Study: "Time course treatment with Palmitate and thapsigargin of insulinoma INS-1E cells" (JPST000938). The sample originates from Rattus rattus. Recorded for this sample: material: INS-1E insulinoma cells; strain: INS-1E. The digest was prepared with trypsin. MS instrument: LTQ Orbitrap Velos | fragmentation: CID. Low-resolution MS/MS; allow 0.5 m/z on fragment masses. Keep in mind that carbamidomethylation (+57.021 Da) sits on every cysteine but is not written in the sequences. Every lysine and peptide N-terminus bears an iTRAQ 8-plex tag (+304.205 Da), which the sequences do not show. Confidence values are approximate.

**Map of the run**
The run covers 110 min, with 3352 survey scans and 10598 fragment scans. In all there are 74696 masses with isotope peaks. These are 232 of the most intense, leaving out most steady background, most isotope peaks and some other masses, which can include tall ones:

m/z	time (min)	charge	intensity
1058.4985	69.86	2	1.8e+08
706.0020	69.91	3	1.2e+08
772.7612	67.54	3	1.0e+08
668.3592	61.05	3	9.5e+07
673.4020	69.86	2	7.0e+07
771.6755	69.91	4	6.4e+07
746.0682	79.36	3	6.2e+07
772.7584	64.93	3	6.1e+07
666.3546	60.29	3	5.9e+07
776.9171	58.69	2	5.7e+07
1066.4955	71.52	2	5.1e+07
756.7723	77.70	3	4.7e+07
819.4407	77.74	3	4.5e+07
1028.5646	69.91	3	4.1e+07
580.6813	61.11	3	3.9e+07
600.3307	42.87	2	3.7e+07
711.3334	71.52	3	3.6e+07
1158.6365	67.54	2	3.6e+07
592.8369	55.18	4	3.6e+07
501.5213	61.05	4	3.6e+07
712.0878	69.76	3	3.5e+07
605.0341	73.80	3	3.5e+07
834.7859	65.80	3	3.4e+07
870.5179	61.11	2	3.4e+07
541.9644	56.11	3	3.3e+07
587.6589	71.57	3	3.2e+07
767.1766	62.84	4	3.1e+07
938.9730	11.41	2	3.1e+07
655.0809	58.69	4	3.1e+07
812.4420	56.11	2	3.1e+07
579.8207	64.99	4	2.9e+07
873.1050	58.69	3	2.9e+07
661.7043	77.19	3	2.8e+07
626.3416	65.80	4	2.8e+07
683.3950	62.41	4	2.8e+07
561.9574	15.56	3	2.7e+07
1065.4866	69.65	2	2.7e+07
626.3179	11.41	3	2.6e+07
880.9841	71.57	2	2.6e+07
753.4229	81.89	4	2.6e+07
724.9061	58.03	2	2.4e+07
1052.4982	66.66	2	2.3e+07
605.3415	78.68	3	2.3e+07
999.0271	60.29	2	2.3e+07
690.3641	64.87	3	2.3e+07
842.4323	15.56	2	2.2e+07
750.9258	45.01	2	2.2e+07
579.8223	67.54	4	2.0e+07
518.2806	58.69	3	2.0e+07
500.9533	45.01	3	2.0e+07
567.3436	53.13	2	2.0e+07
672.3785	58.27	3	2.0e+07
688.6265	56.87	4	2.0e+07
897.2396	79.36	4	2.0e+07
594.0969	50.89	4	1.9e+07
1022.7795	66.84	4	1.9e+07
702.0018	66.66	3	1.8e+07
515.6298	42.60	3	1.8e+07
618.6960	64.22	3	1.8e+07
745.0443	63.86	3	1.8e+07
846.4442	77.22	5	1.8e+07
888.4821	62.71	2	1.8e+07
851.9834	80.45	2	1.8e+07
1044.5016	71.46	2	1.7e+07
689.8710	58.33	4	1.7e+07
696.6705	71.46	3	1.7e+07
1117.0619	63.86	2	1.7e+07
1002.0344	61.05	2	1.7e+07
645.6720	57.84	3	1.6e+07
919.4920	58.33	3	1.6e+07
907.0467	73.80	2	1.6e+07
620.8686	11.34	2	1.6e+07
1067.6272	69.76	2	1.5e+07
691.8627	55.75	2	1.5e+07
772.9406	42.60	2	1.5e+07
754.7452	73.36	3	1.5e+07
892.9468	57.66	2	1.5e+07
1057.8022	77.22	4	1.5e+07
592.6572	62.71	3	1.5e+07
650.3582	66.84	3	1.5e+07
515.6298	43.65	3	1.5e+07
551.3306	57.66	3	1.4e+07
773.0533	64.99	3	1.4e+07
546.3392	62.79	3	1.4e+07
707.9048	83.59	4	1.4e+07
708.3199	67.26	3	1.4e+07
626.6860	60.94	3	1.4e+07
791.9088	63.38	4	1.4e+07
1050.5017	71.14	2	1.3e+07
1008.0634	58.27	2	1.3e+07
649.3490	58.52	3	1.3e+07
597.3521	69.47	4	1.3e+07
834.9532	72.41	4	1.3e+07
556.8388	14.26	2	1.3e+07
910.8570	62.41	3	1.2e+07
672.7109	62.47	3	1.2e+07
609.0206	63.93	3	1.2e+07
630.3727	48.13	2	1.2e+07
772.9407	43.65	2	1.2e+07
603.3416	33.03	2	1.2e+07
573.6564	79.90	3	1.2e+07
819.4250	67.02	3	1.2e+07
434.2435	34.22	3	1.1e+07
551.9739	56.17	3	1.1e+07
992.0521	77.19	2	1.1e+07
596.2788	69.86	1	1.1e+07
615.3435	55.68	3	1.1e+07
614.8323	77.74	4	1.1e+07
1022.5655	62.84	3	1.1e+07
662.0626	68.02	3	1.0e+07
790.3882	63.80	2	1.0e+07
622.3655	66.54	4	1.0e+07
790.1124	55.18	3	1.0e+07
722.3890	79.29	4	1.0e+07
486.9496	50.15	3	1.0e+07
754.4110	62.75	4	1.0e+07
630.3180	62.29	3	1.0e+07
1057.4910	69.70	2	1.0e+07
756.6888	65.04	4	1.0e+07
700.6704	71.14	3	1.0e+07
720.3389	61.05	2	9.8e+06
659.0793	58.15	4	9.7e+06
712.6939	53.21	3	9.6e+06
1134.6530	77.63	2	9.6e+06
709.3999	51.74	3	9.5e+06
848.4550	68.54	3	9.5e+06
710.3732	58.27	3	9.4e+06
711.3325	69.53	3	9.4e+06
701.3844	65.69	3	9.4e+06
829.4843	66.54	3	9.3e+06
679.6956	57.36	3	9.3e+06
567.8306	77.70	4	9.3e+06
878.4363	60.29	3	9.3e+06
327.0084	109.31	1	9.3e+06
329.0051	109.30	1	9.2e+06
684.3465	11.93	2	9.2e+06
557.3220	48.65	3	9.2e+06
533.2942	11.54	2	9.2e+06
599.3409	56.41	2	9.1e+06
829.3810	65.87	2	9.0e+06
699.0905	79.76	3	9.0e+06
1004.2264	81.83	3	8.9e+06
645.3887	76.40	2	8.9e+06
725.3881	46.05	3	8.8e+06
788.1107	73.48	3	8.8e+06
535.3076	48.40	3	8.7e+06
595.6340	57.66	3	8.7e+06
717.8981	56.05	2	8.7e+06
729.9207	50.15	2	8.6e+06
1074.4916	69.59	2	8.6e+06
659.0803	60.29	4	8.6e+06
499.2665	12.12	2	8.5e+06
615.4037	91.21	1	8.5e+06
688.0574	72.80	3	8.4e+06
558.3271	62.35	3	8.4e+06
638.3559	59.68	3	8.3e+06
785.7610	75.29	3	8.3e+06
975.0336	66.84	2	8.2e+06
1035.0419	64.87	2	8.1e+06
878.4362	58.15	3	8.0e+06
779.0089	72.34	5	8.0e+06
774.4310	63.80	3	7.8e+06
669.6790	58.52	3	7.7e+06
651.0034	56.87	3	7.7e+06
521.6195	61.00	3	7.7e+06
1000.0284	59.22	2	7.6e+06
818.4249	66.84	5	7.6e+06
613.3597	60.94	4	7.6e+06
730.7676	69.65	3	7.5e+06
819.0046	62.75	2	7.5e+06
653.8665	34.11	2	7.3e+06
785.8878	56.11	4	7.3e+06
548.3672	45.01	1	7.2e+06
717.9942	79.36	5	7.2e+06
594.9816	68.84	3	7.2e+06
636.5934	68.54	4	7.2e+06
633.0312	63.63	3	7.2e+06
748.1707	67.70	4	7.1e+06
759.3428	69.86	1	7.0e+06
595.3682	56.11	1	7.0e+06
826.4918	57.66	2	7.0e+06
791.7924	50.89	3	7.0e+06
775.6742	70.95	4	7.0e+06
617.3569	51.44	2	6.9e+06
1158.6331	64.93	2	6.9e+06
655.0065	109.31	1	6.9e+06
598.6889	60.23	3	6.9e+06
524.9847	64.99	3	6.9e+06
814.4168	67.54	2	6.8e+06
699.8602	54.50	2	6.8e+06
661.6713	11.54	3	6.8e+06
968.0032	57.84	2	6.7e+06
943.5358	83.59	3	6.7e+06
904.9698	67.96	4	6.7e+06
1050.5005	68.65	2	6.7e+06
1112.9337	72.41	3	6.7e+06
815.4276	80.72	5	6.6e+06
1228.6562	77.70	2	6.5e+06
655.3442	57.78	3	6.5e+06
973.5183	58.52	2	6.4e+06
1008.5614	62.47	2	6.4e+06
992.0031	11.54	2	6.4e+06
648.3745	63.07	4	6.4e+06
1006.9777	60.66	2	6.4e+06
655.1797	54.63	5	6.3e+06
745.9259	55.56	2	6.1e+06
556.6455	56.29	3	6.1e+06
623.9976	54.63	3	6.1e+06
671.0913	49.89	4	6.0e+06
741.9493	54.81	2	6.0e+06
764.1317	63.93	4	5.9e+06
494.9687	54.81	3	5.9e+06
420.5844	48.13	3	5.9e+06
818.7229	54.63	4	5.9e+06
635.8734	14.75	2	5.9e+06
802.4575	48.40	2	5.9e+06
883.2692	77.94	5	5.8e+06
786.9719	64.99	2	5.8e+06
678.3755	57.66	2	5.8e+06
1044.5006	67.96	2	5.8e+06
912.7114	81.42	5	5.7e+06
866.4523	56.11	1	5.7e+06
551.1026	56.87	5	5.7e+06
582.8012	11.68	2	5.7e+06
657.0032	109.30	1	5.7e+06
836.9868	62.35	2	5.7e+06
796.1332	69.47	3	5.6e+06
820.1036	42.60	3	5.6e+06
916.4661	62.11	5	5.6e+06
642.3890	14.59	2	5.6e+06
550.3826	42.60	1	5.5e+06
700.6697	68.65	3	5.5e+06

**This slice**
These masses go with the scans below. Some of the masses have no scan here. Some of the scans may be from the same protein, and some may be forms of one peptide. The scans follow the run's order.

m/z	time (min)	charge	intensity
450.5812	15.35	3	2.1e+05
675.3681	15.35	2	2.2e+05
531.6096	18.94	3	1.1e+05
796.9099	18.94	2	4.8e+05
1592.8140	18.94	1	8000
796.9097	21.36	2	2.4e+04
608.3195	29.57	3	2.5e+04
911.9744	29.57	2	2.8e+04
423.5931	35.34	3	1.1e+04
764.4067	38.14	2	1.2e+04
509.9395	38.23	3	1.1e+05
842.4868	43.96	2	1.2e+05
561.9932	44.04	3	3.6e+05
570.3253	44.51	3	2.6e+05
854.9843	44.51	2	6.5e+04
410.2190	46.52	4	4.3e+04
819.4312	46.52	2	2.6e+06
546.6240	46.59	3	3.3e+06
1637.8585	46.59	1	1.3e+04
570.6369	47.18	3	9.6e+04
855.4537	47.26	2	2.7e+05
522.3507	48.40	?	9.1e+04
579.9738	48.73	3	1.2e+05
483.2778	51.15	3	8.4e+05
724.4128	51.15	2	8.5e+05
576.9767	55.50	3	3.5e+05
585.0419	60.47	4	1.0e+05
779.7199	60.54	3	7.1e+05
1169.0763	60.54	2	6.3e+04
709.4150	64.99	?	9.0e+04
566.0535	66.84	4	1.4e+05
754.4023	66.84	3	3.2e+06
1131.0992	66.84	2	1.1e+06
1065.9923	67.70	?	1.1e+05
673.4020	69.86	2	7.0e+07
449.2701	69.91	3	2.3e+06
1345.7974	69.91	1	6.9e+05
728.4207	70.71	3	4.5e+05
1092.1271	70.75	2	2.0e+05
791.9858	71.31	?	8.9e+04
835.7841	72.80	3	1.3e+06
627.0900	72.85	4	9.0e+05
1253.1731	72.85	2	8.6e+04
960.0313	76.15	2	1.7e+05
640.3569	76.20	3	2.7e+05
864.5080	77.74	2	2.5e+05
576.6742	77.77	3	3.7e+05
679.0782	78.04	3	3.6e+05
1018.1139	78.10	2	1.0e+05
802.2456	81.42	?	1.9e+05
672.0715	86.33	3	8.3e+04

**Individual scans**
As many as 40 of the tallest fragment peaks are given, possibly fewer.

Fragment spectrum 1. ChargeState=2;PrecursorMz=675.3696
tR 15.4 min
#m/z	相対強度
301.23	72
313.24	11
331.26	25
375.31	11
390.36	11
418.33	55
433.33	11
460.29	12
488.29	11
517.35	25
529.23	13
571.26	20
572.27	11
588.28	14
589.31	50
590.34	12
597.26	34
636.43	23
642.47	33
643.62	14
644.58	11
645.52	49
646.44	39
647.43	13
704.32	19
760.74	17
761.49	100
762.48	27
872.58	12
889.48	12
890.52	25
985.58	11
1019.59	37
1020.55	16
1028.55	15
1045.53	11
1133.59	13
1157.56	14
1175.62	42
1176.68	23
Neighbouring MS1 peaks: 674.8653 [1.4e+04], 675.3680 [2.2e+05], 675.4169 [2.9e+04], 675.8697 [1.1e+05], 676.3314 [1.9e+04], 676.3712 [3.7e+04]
Peaks accounted for: 313.24: y2-H2O; 331.26: y2; 390.36: a1; 418.33: b1; 460.29: y3; 517.35: b2; 589.31: y4; 590.34: y4 iso1; 704.32: y5; 761.49: b4; 762.48: b4 iso1; 872.58: b5-H2O; 890.52: b5; 1019.59: b6; 1020.55: b6 iso1; 1157.56: b7-H2O; 1175.62: b7; 1176.68: b7 iso1
Hits:
  LVEDEERR [99%]

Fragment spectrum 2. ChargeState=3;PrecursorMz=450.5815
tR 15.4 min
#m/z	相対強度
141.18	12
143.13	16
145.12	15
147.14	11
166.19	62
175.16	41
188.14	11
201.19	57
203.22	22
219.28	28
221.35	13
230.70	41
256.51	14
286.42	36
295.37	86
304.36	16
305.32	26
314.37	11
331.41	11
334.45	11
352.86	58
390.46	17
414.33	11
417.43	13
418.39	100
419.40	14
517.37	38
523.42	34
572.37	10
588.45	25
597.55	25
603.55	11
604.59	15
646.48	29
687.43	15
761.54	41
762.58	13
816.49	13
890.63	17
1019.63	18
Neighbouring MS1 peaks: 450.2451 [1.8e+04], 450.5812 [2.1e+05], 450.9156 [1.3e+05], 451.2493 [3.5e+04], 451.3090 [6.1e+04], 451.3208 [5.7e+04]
Same neutral mass as scan 1, in a different charge state and at about the same time. Shared peaks include that scan's b1, b2, b4, b5, b6 and y2.
Peaks accounted for: 166.19: y2++; 175.16: y1; 230.70: y3++; 286.42: y4-H2O++; 295.37: y4++; 314.37: y2-NH3; 331.41: y2; 352.86: y5++; 390.46: a1; 417.43: y6++; 418.39: b1; 419.40: b1 iso1; 517.37: b2; 572.37: y4-NH3; 588.45: b7++; 646.48: b3; 687.43: y5-NH3; 761.54: b4; 762.58: b4 iso1; 890.63: b5; 1019.63: b6
Hits:
  LVEDEERR [99%]

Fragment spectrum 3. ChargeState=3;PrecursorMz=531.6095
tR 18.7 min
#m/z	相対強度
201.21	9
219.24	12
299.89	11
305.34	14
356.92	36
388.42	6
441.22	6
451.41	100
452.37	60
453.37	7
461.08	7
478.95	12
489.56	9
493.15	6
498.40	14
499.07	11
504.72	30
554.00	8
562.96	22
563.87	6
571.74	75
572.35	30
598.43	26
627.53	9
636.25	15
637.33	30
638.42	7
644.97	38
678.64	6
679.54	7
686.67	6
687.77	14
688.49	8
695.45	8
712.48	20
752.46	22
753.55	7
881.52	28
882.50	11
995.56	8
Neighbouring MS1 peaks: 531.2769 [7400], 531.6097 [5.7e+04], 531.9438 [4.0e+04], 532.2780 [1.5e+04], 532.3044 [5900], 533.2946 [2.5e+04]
Peaks accounted for: 299.89: y2++; 356.92: y3++; 441.22: b5++; 451.41: y1; 478.95: y5++; 489.56: b6-H2O++; 498.40: b6++; 562.96: b7-H2O++ or y7-NH3++; 571.74: b7++ or y7++; 598.43: y2; 637.33: b3; 638.42: b3 iso1; 695.45: y3-NH3; 712.48: y3; 752.46: b4; 753.55: b4 iso1; 881.52: b5; 882.50: b5 iso1; 995.56: b6
Hits:
  FANDENM(ox)K [99%]

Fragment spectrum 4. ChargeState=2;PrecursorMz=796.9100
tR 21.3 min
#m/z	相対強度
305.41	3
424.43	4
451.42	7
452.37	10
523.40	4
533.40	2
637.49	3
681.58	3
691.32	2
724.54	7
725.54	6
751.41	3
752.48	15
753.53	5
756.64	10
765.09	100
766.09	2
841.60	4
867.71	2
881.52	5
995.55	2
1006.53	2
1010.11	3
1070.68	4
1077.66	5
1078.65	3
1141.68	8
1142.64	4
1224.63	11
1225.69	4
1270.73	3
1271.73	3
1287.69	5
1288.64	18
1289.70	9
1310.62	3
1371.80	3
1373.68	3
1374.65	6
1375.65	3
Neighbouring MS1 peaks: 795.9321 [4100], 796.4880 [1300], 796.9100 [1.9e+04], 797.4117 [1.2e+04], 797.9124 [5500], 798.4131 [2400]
The same neutral mass as scan 3, in a different charge state, but 3 min later. The peaks in common include that scan's b3, b4, b5, b6 and y1.
Peaks accounted for: 424.43: a1; 451.42: y1; 452.37: b1; 523.40: b2; 637.49: b3; 724.54: a4; 752.48: b4; 753.53: b4 iso1; 841.60: y4; 881.52: b5; 995.55: b6; 1070.68: y6; 1141.68: y7; 1142.64: b7
Hits:
  FANDENM(ox)K [99%]

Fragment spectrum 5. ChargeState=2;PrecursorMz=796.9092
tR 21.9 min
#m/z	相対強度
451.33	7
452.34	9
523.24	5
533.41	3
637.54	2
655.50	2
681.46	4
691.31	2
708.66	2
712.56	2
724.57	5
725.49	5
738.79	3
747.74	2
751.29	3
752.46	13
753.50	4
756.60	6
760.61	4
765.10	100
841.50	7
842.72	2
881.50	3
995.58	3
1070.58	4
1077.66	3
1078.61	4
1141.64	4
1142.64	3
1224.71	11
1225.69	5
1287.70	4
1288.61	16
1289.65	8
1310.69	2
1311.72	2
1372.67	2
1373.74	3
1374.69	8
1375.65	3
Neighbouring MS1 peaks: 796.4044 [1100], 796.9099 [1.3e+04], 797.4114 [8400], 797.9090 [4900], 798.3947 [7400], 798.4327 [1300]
The same precursor as scan 4. The peaks in common include that scan's b3, b4, b5, b6, y1, y4, y6 and y7.
Peaks accounted for: 451.33: y1; 452.34: b1; 523.24: b2; 637.54: b3; 712.56: y3; 752.46: b4; 753.50: b4 iso1; 841.50: y4; 881.50: b5; 995.58: b6; 1070.58: y6; 1141.64: y7
Hits:
  FANDENM(ox)K [99%]

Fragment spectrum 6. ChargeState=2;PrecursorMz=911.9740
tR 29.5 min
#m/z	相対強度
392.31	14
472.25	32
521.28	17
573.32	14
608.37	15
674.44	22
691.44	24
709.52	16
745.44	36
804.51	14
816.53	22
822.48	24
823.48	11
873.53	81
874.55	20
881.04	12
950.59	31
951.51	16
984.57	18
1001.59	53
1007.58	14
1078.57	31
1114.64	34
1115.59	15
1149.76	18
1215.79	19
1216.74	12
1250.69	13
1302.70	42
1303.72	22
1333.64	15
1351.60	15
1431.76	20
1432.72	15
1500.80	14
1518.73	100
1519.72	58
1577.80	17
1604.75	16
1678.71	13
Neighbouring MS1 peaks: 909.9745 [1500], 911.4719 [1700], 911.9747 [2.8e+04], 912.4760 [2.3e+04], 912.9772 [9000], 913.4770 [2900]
Peaks accounted for: 392.31: b1; 472.25: y4; 521.28: b2; 573.32: y5; 608.37: b3; 674.44: y6; 691.44: b4-H2O; 709.52: b4; 745.44: y7; 804.51: b5-H2O; 816.53: y8; 822.48: b5; 823.48: b5 iso1; 873.53: y9; 874.55: y9 iso1; 950.59: b6; 951.51: b6 iso1; 984.57: y10-NH3; 1001.59: y10; 1007.58: b7; 1078.57: b8; 1114.64: y11; 1115.59: y11 iso1; 1149.76: b9; 1215.79: y12; 1216.74: y12 iso1; 1250.69: b10; 1302.70: y13; 1303.72: y13 iso1; 1431.76: y14; 1432.72: y14 iso1; 1577.80: b13
Hits:
  SESTLQGAATTPEAR [99%]

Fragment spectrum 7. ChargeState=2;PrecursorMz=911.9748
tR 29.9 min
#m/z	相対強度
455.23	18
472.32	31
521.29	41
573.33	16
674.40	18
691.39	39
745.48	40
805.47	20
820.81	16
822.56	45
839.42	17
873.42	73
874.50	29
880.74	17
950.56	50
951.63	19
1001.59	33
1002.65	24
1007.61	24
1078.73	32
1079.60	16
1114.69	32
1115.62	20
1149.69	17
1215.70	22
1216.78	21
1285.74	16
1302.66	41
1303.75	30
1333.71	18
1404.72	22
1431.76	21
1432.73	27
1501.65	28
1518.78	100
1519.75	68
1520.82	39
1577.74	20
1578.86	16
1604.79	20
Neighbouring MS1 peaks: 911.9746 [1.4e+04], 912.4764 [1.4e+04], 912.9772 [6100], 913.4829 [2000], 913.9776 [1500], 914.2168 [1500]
Same precursor as scan 6 and at about the same time. The peaks in common include scan 6's y6, y7, y9, y10, y11, y12, y13 and y14.
Peaks accounted for: 455.23: y4-NH3; 472.32: y4; 521.29: b2; 573.33: y5; 674.40: y6; 691.39: b4-H2O; 745.48: y7; 805.47: b5-NH3; 822.56: b5; 873.42: y9; 874.50: y9 iso1; 950.56: b6; 951.63: b6 iso1; 1001.59: y10; 1002.65: y10 iso1; 1007.61: b7; 1078.73: b8; 1079.60: b8 iso1; 1114.69: y11; 1115.62: y11 iso1; 1149.69: b9; 1215.70: y12; 1216.78: y12 iso1; 1285.74: y13-NH3; 1302.66: y13; 1303.75: y13 iso1; 1333.71: b11-H2O; 1431.76: y14; 1577.74: b13; 1578.86: b13 iso1
Hits:
  SESTLQGAATTPEAR [99%]

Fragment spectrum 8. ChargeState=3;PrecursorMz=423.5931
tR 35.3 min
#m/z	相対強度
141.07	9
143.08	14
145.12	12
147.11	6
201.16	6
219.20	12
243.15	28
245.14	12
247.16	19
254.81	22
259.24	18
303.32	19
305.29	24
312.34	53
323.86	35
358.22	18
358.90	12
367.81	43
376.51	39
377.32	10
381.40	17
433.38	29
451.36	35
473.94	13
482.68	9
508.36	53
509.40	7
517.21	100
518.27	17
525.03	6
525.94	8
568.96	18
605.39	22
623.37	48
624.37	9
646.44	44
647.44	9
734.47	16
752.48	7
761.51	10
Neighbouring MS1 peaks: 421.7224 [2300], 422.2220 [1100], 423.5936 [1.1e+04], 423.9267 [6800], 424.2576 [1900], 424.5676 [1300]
Peaks accounted for: no assignments
Hits: no confident match

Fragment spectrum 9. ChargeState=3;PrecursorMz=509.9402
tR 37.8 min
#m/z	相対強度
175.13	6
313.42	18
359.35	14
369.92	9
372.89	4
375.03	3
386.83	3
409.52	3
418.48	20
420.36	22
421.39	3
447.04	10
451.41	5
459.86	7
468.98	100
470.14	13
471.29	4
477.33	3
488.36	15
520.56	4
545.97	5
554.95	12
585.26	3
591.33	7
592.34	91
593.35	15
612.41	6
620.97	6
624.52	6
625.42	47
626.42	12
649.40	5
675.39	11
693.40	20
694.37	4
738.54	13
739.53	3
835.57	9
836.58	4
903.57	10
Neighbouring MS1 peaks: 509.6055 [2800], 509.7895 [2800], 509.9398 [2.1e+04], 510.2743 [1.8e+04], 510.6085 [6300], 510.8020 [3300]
Peaks accounted for: 175.13: y1; 313.42: y5++; 359.35: y3; 369.92: y6++; 386.83: b5-H2O++; 418.48: y7++; 420.36: b1; 421.39: b1 iso1; 459.86: y8-H2O++; 468.98: y8++; 477.33: b2; 488.36: y4; 545.97: y10-H2O++; 554.95: y10++; 592.34: b3; 593.35: b3 iso1; 620.97: b9++; 625.42: y5; 626.42: y5 iso1; 675.39: b4-H2O; 693.40: b4; 694.37: b4 iso1; 738.54: y6; 739.53: y6 iso1; 835.57: y7; 836.58: y7 iso1; 903.57: b6
Hits:
  DGDTPLHEALR [99%]

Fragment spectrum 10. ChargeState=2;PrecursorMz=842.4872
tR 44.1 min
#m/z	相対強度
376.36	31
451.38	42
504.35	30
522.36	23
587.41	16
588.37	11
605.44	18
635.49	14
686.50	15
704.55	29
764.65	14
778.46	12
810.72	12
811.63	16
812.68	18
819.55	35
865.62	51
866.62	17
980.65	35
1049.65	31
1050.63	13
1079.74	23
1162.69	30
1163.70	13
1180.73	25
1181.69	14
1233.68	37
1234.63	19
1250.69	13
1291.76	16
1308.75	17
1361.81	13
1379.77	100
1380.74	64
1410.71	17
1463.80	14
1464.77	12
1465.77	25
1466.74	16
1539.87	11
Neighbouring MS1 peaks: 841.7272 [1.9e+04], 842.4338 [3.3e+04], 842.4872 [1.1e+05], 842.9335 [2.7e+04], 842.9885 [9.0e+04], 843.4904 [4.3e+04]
Peaks accounted for: 376.36: b1; 451.38: y1; 504.35: b2; 522.36: y2; 587.41: b3-H2O; 605.44: b3; 635.49: y3; 686.50: b4-H2O; 704.55: b4; 764.65: y4; 819.55: b5; 865.62: y5; 866.62: y5 iso1; 980.65: y6; 1049.65: b7; 1050.63: b7 iso1; 1079.74: y7; 1162.69: b8; 1180.73: y8; 1181.69: y8 iso1; 1233.68: b9; 1234.63: b9 iso1; 1291.76: y9-NH3; 1308.75: y9
Hits:
  AQTVDTEIAK [99%]

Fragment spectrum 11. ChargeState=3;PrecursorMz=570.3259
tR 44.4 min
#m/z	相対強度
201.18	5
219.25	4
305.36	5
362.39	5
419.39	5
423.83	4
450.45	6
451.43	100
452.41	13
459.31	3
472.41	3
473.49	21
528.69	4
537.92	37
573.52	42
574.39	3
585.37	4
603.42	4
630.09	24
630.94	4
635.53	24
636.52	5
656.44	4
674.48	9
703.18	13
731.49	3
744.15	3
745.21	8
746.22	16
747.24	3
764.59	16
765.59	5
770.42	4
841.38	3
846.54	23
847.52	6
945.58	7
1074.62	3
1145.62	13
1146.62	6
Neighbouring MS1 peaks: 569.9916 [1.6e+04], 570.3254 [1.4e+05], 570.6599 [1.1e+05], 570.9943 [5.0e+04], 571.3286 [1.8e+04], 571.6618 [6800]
Peaks accounted for: 362.39: b1; 419.39: b2; 423.83: b7++; 451.43: y1; 452.41: y1 iso1; 473.49: b8++; 537.92: b9++; 573.52: b10++; 585.37: b4-H2O; 603.42: b4; 630.09: b11++; 635.53: y3; 636.52: y3 iso1; 656.44: b5-H2O; 674.48: b5 or y11++; 731.49: b6; 764.59: y4; 765.59: y4 iso1; 846.54: b7; 847.52: b7 iso1; 945.58: b8; 1074.62: b9; 1145.62: b10; 1146.62: b10 iso1
Hits:
  GGPSAGDVEAIK [99%]

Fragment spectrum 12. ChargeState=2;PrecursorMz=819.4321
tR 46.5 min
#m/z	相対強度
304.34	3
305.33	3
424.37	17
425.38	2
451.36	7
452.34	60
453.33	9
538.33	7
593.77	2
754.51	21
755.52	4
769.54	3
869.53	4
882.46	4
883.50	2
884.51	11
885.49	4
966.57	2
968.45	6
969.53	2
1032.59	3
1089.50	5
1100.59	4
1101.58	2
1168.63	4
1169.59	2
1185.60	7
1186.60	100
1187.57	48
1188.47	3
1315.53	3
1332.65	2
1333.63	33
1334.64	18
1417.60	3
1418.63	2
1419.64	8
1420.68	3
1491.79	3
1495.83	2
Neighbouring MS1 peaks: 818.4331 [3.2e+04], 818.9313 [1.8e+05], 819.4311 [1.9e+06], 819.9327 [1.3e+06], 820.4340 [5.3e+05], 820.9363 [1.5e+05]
Peaks accounted for: 424.37: a1; 451.36: y1; 452.34: b1; 453.33: b1 iso1; 538.33: y2; 754.51: y4; 755.52: y4 iso1; 769.54: b4; 869.53: y5; 884.51: b5; 885.49: b5 iso1; 1032.59: y6; 1089.50: y7; 1100.59: b7; 1101.58: b7 iso1; 1168.63: y8-H2O; 1186.60: y8
Hits:
  FPGYDSESK [99%]

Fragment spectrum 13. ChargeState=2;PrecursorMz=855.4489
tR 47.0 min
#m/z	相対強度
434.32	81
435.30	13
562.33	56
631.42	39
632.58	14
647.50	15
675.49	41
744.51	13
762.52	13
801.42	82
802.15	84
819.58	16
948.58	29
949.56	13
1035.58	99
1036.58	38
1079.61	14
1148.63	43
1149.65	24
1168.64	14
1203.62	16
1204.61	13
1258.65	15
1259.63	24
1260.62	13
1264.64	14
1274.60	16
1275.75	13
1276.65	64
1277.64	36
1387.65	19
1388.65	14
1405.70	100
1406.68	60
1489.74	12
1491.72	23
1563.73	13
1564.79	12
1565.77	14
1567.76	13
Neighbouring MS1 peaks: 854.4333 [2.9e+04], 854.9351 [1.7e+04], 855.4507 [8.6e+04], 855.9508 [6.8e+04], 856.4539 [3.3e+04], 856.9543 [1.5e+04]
Peaks accounted for: 434.32: b1; 435.30: b1 iso1; 562.33: b2; 631.42: y6; 632.58: y6 iso1; 647.50: a3; 675.49: b3; 744.51: b4-H2O; 762.52: b4; 948.58: y9; 949.56: y9 iso1; 1035.58: y10; 1036.58: y10 iso1; 1079.61: b7; 1148.63: y11; 1149.65: y11 iso1; 1258.65: y12-H2O; 1259.63: y12-NH3; 1260.62: y12-NH3 iso1; 1264.64: b9; 1276.65: y12; 1277.64: y12 iso1
Hits:
  EQLSTSENALTGR [99%]

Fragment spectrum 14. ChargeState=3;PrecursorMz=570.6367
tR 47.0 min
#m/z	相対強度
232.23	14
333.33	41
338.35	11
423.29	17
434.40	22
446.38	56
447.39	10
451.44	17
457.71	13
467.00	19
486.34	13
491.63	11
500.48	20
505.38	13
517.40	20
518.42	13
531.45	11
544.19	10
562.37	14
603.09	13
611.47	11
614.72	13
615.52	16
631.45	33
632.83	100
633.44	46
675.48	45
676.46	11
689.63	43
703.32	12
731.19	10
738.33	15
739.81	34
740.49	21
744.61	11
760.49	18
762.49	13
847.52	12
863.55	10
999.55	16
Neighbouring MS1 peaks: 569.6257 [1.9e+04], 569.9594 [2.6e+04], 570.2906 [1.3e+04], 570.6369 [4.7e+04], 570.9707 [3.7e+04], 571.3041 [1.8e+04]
The same neutral mass as scan 13, in a different charge state and at about the same time. The peaks in common include scan 13's b1, b2, b3, b4 and y6.
Peaks accounted for: 232.23: y2; 333.33: y3; 434.40: b1; 446.38: y4; 447.39: y4 iso1; 467.00: b6-H2O++; 517.40: y5; 531.45: b7-H2O++; 562.37: b2; 631.45: y6; 632.83: b9++; 675.48: b3; 676.46: b3 iso1; 689.63: b10++; 731.19: b11-H2O++; 739.81: b11++; 760.49: y7; 762.49: b4; 847.52: y8; 863.55: b5
Hits:
  EQLSTSENALTGR [99%]

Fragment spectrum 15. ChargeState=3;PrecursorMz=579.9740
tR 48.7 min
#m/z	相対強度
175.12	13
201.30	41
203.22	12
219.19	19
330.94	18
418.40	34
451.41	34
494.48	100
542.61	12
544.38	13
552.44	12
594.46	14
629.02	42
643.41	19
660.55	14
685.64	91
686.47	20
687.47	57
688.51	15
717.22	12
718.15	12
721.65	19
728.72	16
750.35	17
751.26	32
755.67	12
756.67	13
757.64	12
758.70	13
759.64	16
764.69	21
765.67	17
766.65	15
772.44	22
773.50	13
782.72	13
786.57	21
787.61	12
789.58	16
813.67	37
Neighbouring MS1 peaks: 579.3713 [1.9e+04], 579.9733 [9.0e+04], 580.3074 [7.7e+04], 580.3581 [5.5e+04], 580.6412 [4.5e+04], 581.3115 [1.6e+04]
Peaks accounted for: 175.12: y1; 330.94: y5++; 418.40: b1; 494.48: y8++; 643.41: y5-NH3; 660.55: y5; 751.26: b4; 782.72: b11++; 789.58: y6
Hits:
  LM(ox)ADVVEEEARR [99%]

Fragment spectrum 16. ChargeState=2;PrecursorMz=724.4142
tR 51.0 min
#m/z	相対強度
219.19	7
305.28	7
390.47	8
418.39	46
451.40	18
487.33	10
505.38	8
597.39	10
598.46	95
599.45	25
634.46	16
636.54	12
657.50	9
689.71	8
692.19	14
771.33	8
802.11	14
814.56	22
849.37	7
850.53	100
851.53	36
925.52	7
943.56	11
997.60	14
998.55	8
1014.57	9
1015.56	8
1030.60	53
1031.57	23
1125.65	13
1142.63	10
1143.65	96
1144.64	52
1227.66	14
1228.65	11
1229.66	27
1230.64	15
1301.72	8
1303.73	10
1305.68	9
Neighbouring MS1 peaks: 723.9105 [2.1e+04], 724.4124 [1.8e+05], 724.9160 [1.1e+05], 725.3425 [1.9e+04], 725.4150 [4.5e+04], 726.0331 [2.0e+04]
Peaks accounted for: 390.47: a1; 418.39: b1; 451.40: y1; 487.33: b2-H2O; 505.38: b2; 598.46: y2; 599.45: y2 iso1; 634.46: b3; 814.56: y4; 850.53: b5; 851.53: b5 iso1; 925.52: y5-H2O; 943.56: y5; 997.60: b6; 998.55: b6 iso1; 1030.60: y6; 1031.57: y6 iso1
Hits:
  LSETDFK [95%]

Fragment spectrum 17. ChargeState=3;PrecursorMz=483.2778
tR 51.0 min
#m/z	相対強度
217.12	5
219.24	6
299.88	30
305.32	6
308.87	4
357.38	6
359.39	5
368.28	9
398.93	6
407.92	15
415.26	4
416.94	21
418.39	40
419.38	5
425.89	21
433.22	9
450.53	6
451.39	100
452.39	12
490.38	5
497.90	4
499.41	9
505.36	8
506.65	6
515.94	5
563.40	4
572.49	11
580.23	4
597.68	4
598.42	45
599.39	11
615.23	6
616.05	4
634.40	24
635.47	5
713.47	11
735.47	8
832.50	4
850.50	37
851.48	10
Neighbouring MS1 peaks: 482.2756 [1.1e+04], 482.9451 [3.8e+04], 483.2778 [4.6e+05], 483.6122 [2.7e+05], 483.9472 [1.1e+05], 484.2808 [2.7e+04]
Same neutral mass as scan 16, in a different charge state and at about the same time. Recurring here: scan 16's b1, b2, b3, b5, y1 and y2.
Peaks accounted for: 299.88: y2++; 357.38: y3++; 359.39: b4-H2O++; 368.28: b4++; 407.92: y4++; 416.94: b5-H2O++; 418.39: b1; 419.38: b1 iso1; 425.89: b5++; 451.39: y1; 452.39: y1 iso1; 490.38: b6-H2O++; 499.41: b6++; 505.36: b2; 515.94: y6++; 598.42: y2; 599.39: y2 iso1; 634.40: b3; 635.47: b3 iso1; 713.47: y3; 735.47: b4; 832.50: b5-H2O; 850.50: b5; 851.48: b5 iso1
Hits:
  LSETDFK [99%]

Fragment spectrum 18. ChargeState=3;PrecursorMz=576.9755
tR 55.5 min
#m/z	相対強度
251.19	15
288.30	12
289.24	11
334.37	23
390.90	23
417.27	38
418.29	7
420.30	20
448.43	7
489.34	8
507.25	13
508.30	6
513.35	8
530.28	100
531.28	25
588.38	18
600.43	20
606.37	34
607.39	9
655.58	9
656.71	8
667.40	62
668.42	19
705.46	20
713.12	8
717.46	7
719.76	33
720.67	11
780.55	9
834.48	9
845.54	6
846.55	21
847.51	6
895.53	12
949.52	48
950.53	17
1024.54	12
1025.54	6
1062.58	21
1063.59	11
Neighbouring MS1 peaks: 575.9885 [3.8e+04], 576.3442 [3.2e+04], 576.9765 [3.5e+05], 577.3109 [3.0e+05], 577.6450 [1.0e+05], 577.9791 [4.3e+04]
Peaks accounted for: 334.37: y5++; 390.90: y6++; 417.27: y3; 418.29: y3 iso1; 420.30: b1; 448.43: y7++; 489.34: b2-H2O; 507.25: b2; 508.30: b2 iso1; 530.28: y4; 531.28: y4 iso1; 588.38: b3-H2O; 600.43: b8++; 606.37: b3; 607.39: b3 iso1; 655.58: y11++; 667.40: y5; 668.42: y5 iso1; 705.46: b4; 780.55: y6; 834.48: b5; 895.53: y7; 949.52: b6; 950.53: b6 iso1; 1024.54: y8; 1025.54: y8 iso1; 1062.58: b7; 1063.59: b7 iso1
Hits:
  DSVVEDLHLQNR [99%]

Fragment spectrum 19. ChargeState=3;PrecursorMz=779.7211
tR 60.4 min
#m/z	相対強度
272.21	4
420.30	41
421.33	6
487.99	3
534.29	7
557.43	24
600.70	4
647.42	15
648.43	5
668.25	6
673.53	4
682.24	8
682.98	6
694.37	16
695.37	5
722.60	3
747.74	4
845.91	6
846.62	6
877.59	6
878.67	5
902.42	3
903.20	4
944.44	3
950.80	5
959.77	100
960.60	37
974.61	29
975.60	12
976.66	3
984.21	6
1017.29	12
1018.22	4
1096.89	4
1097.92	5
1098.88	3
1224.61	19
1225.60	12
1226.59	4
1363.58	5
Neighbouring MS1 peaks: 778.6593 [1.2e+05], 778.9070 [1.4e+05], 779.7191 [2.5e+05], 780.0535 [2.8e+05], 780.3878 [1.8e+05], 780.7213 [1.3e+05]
Peaks accounted for: 272.21: y2; 420.30: b1; 421.33: b1 iso1; 487.99: y8++; 534.29: y4; 557.43: b6++; 647.42: y5; 648.43: y5 iso1; 673.53: b8-H2O++; 845.91: b11++; 877.59: y7; 878.67: y7 iso1; 902.42: b12++; 959.77: y15++; 974.61: y8; 975.60: y8 iso1; 984.21: b13++; 1224.61: y10; 1225.60: y10 iso1; 1363.58: b8
Hits:
  DYRVCDSYPTELYVPR [99%]

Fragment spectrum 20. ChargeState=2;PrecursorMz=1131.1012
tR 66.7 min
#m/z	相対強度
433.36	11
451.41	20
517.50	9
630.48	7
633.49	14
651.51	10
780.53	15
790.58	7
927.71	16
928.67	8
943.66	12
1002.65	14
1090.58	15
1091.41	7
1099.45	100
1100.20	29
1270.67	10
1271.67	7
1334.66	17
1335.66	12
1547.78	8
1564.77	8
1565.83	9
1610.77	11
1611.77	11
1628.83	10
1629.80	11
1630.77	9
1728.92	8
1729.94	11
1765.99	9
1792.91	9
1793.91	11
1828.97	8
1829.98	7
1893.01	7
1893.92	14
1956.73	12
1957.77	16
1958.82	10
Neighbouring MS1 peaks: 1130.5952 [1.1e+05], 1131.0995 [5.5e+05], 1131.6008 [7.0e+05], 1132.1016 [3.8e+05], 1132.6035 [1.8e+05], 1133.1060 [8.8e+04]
Peaks accounted for: 433.36: b1; 451.41: y1; 517.50: b2-NH3; 633.49: b3; 651.51: y3; 780.53: b4; 927.71: y5; 928.67: y5 iso1; 943.66: b5; 1090.58: b6; 1091.41: b6 iso1; 1334.66: b8; 1335.66: b8 iso1; 1610.77: b10; 1611.77: b10 iso1; 1628.83: y10; 1629.80: y10 iso1; 1792.91: b12-H2O; 1793.91: b12-NH3; 1828.97: y12; 1829.98: y12 iso1
Hits:
  QTVFYM(ox)EDYLTVK [99%]

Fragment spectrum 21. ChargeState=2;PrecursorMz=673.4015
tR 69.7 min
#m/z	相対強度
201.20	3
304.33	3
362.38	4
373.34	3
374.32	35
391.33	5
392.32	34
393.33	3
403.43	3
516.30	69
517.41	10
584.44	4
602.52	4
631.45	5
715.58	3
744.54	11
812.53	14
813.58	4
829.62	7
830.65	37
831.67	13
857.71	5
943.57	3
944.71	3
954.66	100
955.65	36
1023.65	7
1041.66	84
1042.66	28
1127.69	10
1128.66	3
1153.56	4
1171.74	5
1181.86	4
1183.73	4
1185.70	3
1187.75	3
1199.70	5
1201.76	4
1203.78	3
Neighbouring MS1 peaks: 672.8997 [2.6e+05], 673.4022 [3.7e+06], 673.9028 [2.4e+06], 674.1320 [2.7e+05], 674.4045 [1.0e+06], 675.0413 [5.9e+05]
Peaks accounted for: 304.33: y2; 392.32: b1; 393.33: b1 iso1; 403.43: y3; 516.30: y4; 517.41: y4 iso1; 584.44: b3-H2O; 602.52: b3; 631.45: y5; 715.58: b4; 744.54: y6; 812.53: b5-H2O; 830.65: b5; 831.67: b5 iso1; 857.71: y7; 943.57: b6; 954.66: y8; 955.65: y8 iso1; 1171.74: b8
Hits:
  SPLLDIVER [99%]

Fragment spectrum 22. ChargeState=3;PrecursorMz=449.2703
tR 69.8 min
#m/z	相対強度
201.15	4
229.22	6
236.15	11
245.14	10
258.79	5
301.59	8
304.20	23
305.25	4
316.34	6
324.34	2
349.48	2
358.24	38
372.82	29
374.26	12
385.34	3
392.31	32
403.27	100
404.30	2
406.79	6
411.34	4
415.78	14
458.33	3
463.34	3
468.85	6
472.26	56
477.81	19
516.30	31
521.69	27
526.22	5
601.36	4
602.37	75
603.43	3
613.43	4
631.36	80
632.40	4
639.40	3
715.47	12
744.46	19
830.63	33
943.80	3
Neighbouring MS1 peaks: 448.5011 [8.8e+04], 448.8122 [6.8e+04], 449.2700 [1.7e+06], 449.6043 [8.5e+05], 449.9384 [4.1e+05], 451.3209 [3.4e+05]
Same neutral mass as scan 21, at another charge and at about the same time. The peaks in common include that scan's b3, b4, b5, y2, y3, y4, y5 and y6.
Peaks accounted for: 245.14: b2++; 258.79: y4++; 304.20: y2; 316.34: y5++; 358.24: b4++; 372.82: y6++; 385.34: y3-H2O; 392.31: b1; 403.27: y3; 404.30: y3 iso1; 406.79: b5-H2O++; 415.78: b5++; 463.34: b6-H2O++; 468.85: y8-H2O++; 472.26: b6++; 477.81: y8++; 516.30: y4; 521.69: b7++; 602.37: b3; 603.43: b3 iso1; 613.43: y5-H2O; 631.36: y5; 632.40: y5 iso1; 715.47: b4; 744.46: y6; 830.63: b5
Hits:
  SPLLDIVER [99%]

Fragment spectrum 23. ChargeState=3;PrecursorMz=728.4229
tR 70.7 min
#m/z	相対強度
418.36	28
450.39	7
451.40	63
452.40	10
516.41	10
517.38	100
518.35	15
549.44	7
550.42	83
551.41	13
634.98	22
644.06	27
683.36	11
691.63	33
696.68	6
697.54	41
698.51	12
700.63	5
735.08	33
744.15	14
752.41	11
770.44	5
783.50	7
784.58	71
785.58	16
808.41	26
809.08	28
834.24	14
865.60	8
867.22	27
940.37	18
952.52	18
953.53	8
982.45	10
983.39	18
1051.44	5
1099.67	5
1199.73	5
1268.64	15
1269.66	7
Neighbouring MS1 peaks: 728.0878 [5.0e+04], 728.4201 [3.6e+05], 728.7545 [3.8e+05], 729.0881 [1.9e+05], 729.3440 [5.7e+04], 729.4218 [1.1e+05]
Peaks accounted for: 418.36: b1; 451.40: y1; 452.40: y1 iso1; 517.38: b2; 518.35: b2 iso1; 550.42: y2; 551.41: y2 iso1; 634.98: b9-H2O++; 644.06: b9++; 691.63: b10-H2O++; 697.54: y3; 698.51: y3 iso1; 700.63: b10++; 735.08: b11-H2O++; 744.15: b11++; 784.58: y4; 808.41: b12-H2O++; 834.24: y12++; 867.22: b13++; 1099.67: y7; 1199.73: b8
Hits:
  IVPLNNEDSLSFVK [99%]

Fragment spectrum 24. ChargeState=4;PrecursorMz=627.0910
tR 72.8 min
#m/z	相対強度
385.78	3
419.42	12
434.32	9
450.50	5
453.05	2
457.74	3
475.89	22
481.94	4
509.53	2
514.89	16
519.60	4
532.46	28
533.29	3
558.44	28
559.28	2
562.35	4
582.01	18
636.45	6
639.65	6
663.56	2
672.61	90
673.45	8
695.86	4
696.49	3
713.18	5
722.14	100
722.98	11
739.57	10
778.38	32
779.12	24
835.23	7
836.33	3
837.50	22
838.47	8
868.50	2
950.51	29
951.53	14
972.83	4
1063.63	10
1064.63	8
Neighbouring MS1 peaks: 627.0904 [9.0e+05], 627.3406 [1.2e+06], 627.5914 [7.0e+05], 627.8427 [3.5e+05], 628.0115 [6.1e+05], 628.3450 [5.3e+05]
Peaks accounted for: 385.78: y3++; 419.42: b4++; 434.32: b1; 450.50: y4++; 475.89: b5++ or y9-H2O+++; 514.89: y5++; 532.46: b6++; 558.44: y6++; 562.35: b2; 582.01: b7++; 639.65: b8++; 672.61: y8++; 695.86: b9++; 722.14: y9++; 739.57: b10++; 778.38: y10++; 835.23: y11++; 837.50: b4; 838.47: b4 iso1; 868.50: b12++; 950.51: b5; 951.53: b5 iso1; 972.83: y13++; 1063.63: b6; 1064.63: b6 iso1
Hits:
  EQGW(diox)LLVDLSEEYKR [85%]

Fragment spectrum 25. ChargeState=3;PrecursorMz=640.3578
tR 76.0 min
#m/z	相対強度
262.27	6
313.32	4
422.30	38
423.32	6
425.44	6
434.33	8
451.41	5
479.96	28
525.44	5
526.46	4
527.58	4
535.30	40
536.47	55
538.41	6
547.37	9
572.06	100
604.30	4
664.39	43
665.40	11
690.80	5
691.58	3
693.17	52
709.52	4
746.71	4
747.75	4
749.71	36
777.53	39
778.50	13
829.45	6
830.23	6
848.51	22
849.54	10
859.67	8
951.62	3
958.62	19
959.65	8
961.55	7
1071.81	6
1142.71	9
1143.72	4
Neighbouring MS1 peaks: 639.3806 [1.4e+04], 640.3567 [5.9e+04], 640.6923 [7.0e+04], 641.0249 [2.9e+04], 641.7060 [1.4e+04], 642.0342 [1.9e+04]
Peaks accounted for: 262.27: y2; 422.30: y3; 423.32: y3 iso1; 434.33: b1; 479.96: b7++; 535.30: y4; 536.47: b8++; 547.37: b2; 572.06: b9++; 664.39: y5; 665.40: y5 iso1; 693.17: b11++; 749.71: b12++; 777.53: y6; 778.50: y6 iso1; 829.45: b13++; 848.51: y7; 849.54: y7 iso1; 859.67: b6; 958.62: b7; 959.65: b7 iso1; 961.55: y8; 1071.81: b8; 1142.71: b9; 1143.72: b9 iso1
Hits:
  ELSGPAVLAIELCSR [99%]

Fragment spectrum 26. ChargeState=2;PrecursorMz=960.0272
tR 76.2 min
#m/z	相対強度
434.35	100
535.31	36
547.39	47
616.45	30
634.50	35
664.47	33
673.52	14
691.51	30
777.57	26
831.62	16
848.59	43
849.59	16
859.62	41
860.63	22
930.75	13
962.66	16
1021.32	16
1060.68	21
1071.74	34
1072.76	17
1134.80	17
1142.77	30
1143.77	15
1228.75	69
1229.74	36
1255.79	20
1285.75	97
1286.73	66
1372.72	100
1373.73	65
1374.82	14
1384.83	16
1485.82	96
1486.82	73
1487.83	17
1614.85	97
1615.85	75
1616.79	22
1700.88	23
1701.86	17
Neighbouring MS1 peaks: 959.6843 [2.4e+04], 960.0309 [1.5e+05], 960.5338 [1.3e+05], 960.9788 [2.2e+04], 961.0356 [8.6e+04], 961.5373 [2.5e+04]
Same neutral mass as scan 25, in a different charge state and at about the same time. The peaks in common include that scan's b2, b6, b8, b9, y4, y5, y6 and y7.
Peaks accounted for: 434.35: b1; 535.31: y4; 547.39: b2; 616.45: b3-H2O; 634.50: b3; 664.47: y5; 673.52: b4-H2O; 691.51: b4; 777.57: y6; 831.62: a6; 848.59: y7; 849.59: y7 iso1; 859.62: b6; 860.63: b6 iso1; 930.75: a7; 1060.68: y9; 1071.74: b8; 1072.76: b8 iso1; 1142.77: b9; 1143.77: b9 iso1; 1228.75: y11; 1229.74: y11 iso1; 1255.79: b10; 1285.75: y12; 1286.73: y12 iso1; 1372.72: y13; 1373.73: y13 iso1; 1384.83: b11; 1485.82: y14; 1486.82: y14 iso1
Hits:
  ELSGPAVLAIELCSR [99%]

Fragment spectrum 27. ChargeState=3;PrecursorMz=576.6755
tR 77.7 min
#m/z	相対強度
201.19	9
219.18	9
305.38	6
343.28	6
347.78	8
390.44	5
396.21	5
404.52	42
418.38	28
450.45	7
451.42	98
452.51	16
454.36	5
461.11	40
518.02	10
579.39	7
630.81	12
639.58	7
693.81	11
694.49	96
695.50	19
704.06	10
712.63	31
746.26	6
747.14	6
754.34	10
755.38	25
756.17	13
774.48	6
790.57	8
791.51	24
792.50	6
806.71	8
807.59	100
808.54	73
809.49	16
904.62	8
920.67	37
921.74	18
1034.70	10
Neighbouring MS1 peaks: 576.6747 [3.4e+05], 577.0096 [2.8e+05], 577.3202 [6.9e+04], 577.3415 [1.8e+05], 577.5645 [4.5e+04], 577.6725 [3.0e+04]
Peaks accounted for: 390.44: a1; 404.52: b4++; 418.38: b1; 451.42: y1; 452.51: y1 iso1; 461.11: b5++; 518.02: y6++ or b6++; 579.39: y2; 639.58: b8++; 694.49: y3 or b3; 791.51: y4-NH3; 792.50: y4-NH3 iso1; 807.59: b4; 904.62: y5-NH3; 920.67: b5; 921.74: b5 iso1; 1034.70: y6 or b6
Hits:
  LFEILNDQK [99%]

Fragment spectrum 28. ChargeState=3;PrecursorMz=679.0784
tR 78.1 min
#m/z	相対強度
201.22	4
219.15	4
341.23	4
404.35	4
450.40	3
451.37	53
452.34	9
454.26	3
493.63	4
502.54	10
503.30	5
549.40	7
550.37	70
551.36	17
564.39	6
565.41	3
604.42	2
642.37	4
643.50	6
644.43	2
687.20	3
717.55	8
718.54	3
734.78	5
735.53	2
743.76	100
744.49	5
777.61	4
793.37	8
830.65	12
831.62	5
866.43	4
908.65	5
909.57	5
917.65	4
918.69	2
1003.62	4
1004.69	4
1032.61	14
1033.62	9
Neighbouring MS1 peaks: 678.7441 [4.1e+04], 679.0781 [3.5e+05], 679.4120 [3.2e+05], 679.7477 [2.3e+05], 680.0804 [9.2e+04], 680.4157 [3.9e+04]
Peaks accounted for: 404.35: b1; 450.40: b6-H2O++; 451.37: y1; 452.34: y1 iso1; 502.54: y6++; 550.37: y2; 551.36: y2 iso1; 604.42: b3; 717.55: b4; 718.54: b4 iso1; 743.76: b11++; 777.61: y4; 830.65: b5; 831.62: b5 iso1; 917.65: b6; 918.69: b6 iso1; 1003.62: y6; 1032.61: b7; 1033.62: b7 iso1
Hits:
  VVTLLSDPENIVK [99%]

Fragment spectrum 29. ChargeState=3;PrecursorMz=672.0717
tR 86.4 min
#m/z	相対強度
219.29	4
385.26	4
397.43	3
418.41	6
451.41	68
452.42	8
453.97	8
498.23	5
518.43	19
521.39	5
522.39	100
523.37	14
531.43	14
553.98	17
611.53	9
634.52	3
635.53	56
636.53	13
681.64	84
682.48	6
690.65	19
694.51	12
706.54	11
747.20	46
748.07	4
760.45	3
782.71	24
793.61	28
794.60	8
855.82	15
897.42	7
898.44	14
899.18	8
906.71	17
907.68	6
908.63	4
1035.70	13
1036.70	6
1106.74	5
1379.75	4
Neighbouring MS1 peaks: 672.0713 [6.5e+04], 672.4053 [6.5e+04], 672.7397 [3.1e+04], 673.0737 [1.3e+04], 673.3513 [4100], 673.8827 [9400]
Peaks accounted for: 418.41: b1; 451.41: y1; 452.42: y1 iso1; 453.97: b5++; 518.43: b6++; 522.39: y2; 523.37: y2 iso1; 531.43: b2; 553.98: b7++; 611.53: y9++ or b8++; 635.53: y3; 636.53: y3 iso1; 681.64: b10-H2O++; 690.65: b10++; 694.51: b3; 706.54: y4; 747.20: b11++; 782.71: b12++; 793.61: y5 or b4; 906.71: b5; 907.68: b5 iso1; 1035.70: b6; 1036.70: b6 iso1; 1106.74: b7; 1379.75: b10
Hits:
  LLYVLEADSAIAK [99%]

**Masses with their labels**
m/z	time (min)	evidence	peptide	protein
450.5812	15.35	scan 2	LVEDEERR	Dync1h1
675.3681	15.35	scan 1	LVEDEERR	Dync1h1
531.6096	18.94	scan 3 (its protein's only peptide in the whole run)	FANDENM(ox)K	Abhd12 (rests on one peptide)
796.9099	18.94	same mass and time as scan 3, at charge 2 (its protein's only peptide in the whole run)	FANDENM(ox)K	Abhd12 (rests on one peptide)
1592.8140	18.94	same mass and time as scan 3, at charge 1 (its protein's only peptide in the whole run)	FANDENM(ox)K	Abhd12 (rests on one peptide)
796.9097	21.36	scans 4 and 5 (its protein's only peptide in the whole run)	FANDENM(ox)K	Abhd12 (rests on one peptide)
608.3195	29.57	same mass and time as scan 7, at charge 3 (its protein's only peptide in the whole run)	SESTLQGAATTPEAR	Mfsd9 (rests on one peptide)
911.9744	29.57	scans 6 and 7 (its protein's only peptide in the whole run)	SESTLQGAATTPEAR	Mfsd9 (rests on one peptide)
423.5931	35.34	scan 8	not assigned	-
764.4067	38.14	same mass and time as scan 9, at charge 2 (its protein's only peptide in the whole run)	DGDTPLHEALR	Mib1 (rests on one peptide)
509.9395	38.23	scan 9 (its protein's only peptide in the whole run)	DGDTPLHEALR	Mib1 (rests on one peptide)
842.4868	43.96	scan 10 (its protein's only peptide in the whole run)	AQTVDTEIAK	Ppp4r1 (rests on one peptide)
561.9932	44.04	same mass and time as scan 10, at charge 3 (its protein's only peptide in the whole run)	AQTVDTEIAK	Ppp4r1 (rests on one peptide)
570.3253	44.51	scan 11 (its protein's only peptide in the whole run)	GGPSAGDVEAIK	Snrpa1 (rests on one peptide)
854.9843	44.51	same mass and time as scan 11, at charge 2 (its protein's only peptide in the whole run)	GGPSAGDVEAIK	Snrpa1 (rests on one peptide)
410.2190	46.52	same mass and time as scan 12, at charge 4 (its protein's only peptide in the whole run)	FPGYDSESK	Rpl5 (rests on one peptide)
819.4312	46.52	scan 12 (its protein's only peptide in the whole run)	FPGYDSESK	Rpl5 (rests on one peptide)
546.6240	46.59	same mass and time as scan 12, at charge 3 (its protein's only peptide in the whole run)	FPGYDSESK	Rpl5 (rests on one peptide)
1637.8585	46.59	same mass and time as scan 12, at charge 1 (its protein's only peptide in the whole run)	FPGYDSESK	Rpl5 (rests on one peptide)
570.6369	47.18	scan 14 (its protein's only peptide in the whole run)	EQLSTSENALTGR	Arnt (rests on one peptide)
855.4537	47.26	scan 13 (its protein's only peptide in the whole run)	EQLSTSENALTGR	Arnt (rests on one peptide)
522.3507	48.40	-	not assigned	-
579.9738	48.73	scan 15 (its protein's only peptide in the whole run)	LM(ox)ADVVEEEARR	Dcp1a (rests on one peptide)
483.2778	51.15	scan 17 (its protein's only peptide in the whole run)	LSETDFK	Wtap (rests on one peptide)
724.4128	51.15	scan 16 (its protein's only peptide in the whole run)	LSETDFK	Wtap (rests on one peptide)
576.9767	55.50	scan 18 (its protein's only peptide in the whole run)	DSVVEDLHLQNR	Cep290 (rests on one peptide)
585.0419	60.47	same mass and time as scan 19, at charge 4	DYRVCDSYPTELYVPR	Mtmr7
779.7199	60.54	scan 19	DYRVCDSYPTELYVPR	Mtmr7
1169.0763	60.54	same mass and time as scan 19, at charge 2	DYRVCDSYPTELYVPR	Mtmr7
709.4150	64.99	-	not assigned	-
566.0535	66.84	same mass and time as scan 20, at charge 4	QTVFYM(ox)EDYLTVK	Prmt1
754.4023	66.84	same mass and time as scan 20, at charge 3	QTVFYM(ox)EDYLTVK	Prmt1
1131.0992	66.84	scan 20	QTVFYM(ox)EDYLTVK	Prmt1
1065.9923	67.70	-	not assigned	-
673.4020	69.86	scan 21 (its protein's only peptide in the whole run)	SPLLDIVER	Twf1 (rests on one peptide)
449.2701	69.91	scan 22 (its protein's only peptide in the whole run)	SPLLDIVER	Twf1 (rests on one peptide)
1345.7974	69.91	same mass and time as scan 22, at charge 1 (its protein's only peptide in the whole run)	SPLLDIVER	Twf1 (rests on one peptide)
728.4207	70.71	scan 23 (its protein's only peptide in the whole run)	IVPLNNEDSLSFVK	Dnaaf9 (rests on one peptide)
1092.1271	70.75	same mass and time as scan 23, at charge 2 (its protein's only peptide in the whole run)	IVPLNNEDSLSFVK	Dnaaf9 (rests on one peptide)
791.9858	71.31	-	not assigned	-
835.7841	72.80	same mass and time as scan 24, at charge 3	EQGW(diox)LLVDLSEEYKR	Mtmr7
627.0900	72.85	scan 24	EQGW(diox)LLVDLSEEYKR	Mtmr7
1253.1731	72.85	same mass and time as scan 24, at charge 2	EQGW(diox)LLVDLSEEYKR	Mtmr7
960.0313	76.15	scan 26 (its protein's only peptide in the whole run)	ELSGPAVLAIELCSR	Pold1 (rests on one peptide)
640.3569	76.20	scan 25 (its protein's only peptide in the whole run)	ELSGPAVLAIELCSR	Pold1 (rests on one peptide)
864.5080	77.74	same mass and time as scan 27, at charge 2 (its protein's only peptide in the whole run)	LFEILNDQK	Ddx59 (rests on one peptide)
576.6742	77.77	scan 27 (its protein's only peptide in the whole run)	LFEILNDQK	Ddx59 (rests on one peptide)
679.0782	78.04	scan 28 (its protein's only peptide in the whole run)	VVTLLSDPENIVK	Pik3r4 (rests on one peptide)
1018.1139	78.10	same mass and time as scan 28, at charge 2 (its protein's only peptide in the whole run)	VVTLLSDPENIVK	Pik3r4 (rests on one peptide)
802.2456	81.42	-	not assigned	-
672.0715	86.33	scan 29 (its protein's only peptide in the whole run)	LLYVLEADSAIAK	Ppl (rests on one peptide)

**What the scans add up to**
- Scans 19 and 24: 2 peptides of Myotubularin related protein 7 (Mtmr7, A0A8I6GGY0, Rattus norvegicus). These scans cover residues 148-162 and 178-193 of its 684 residues.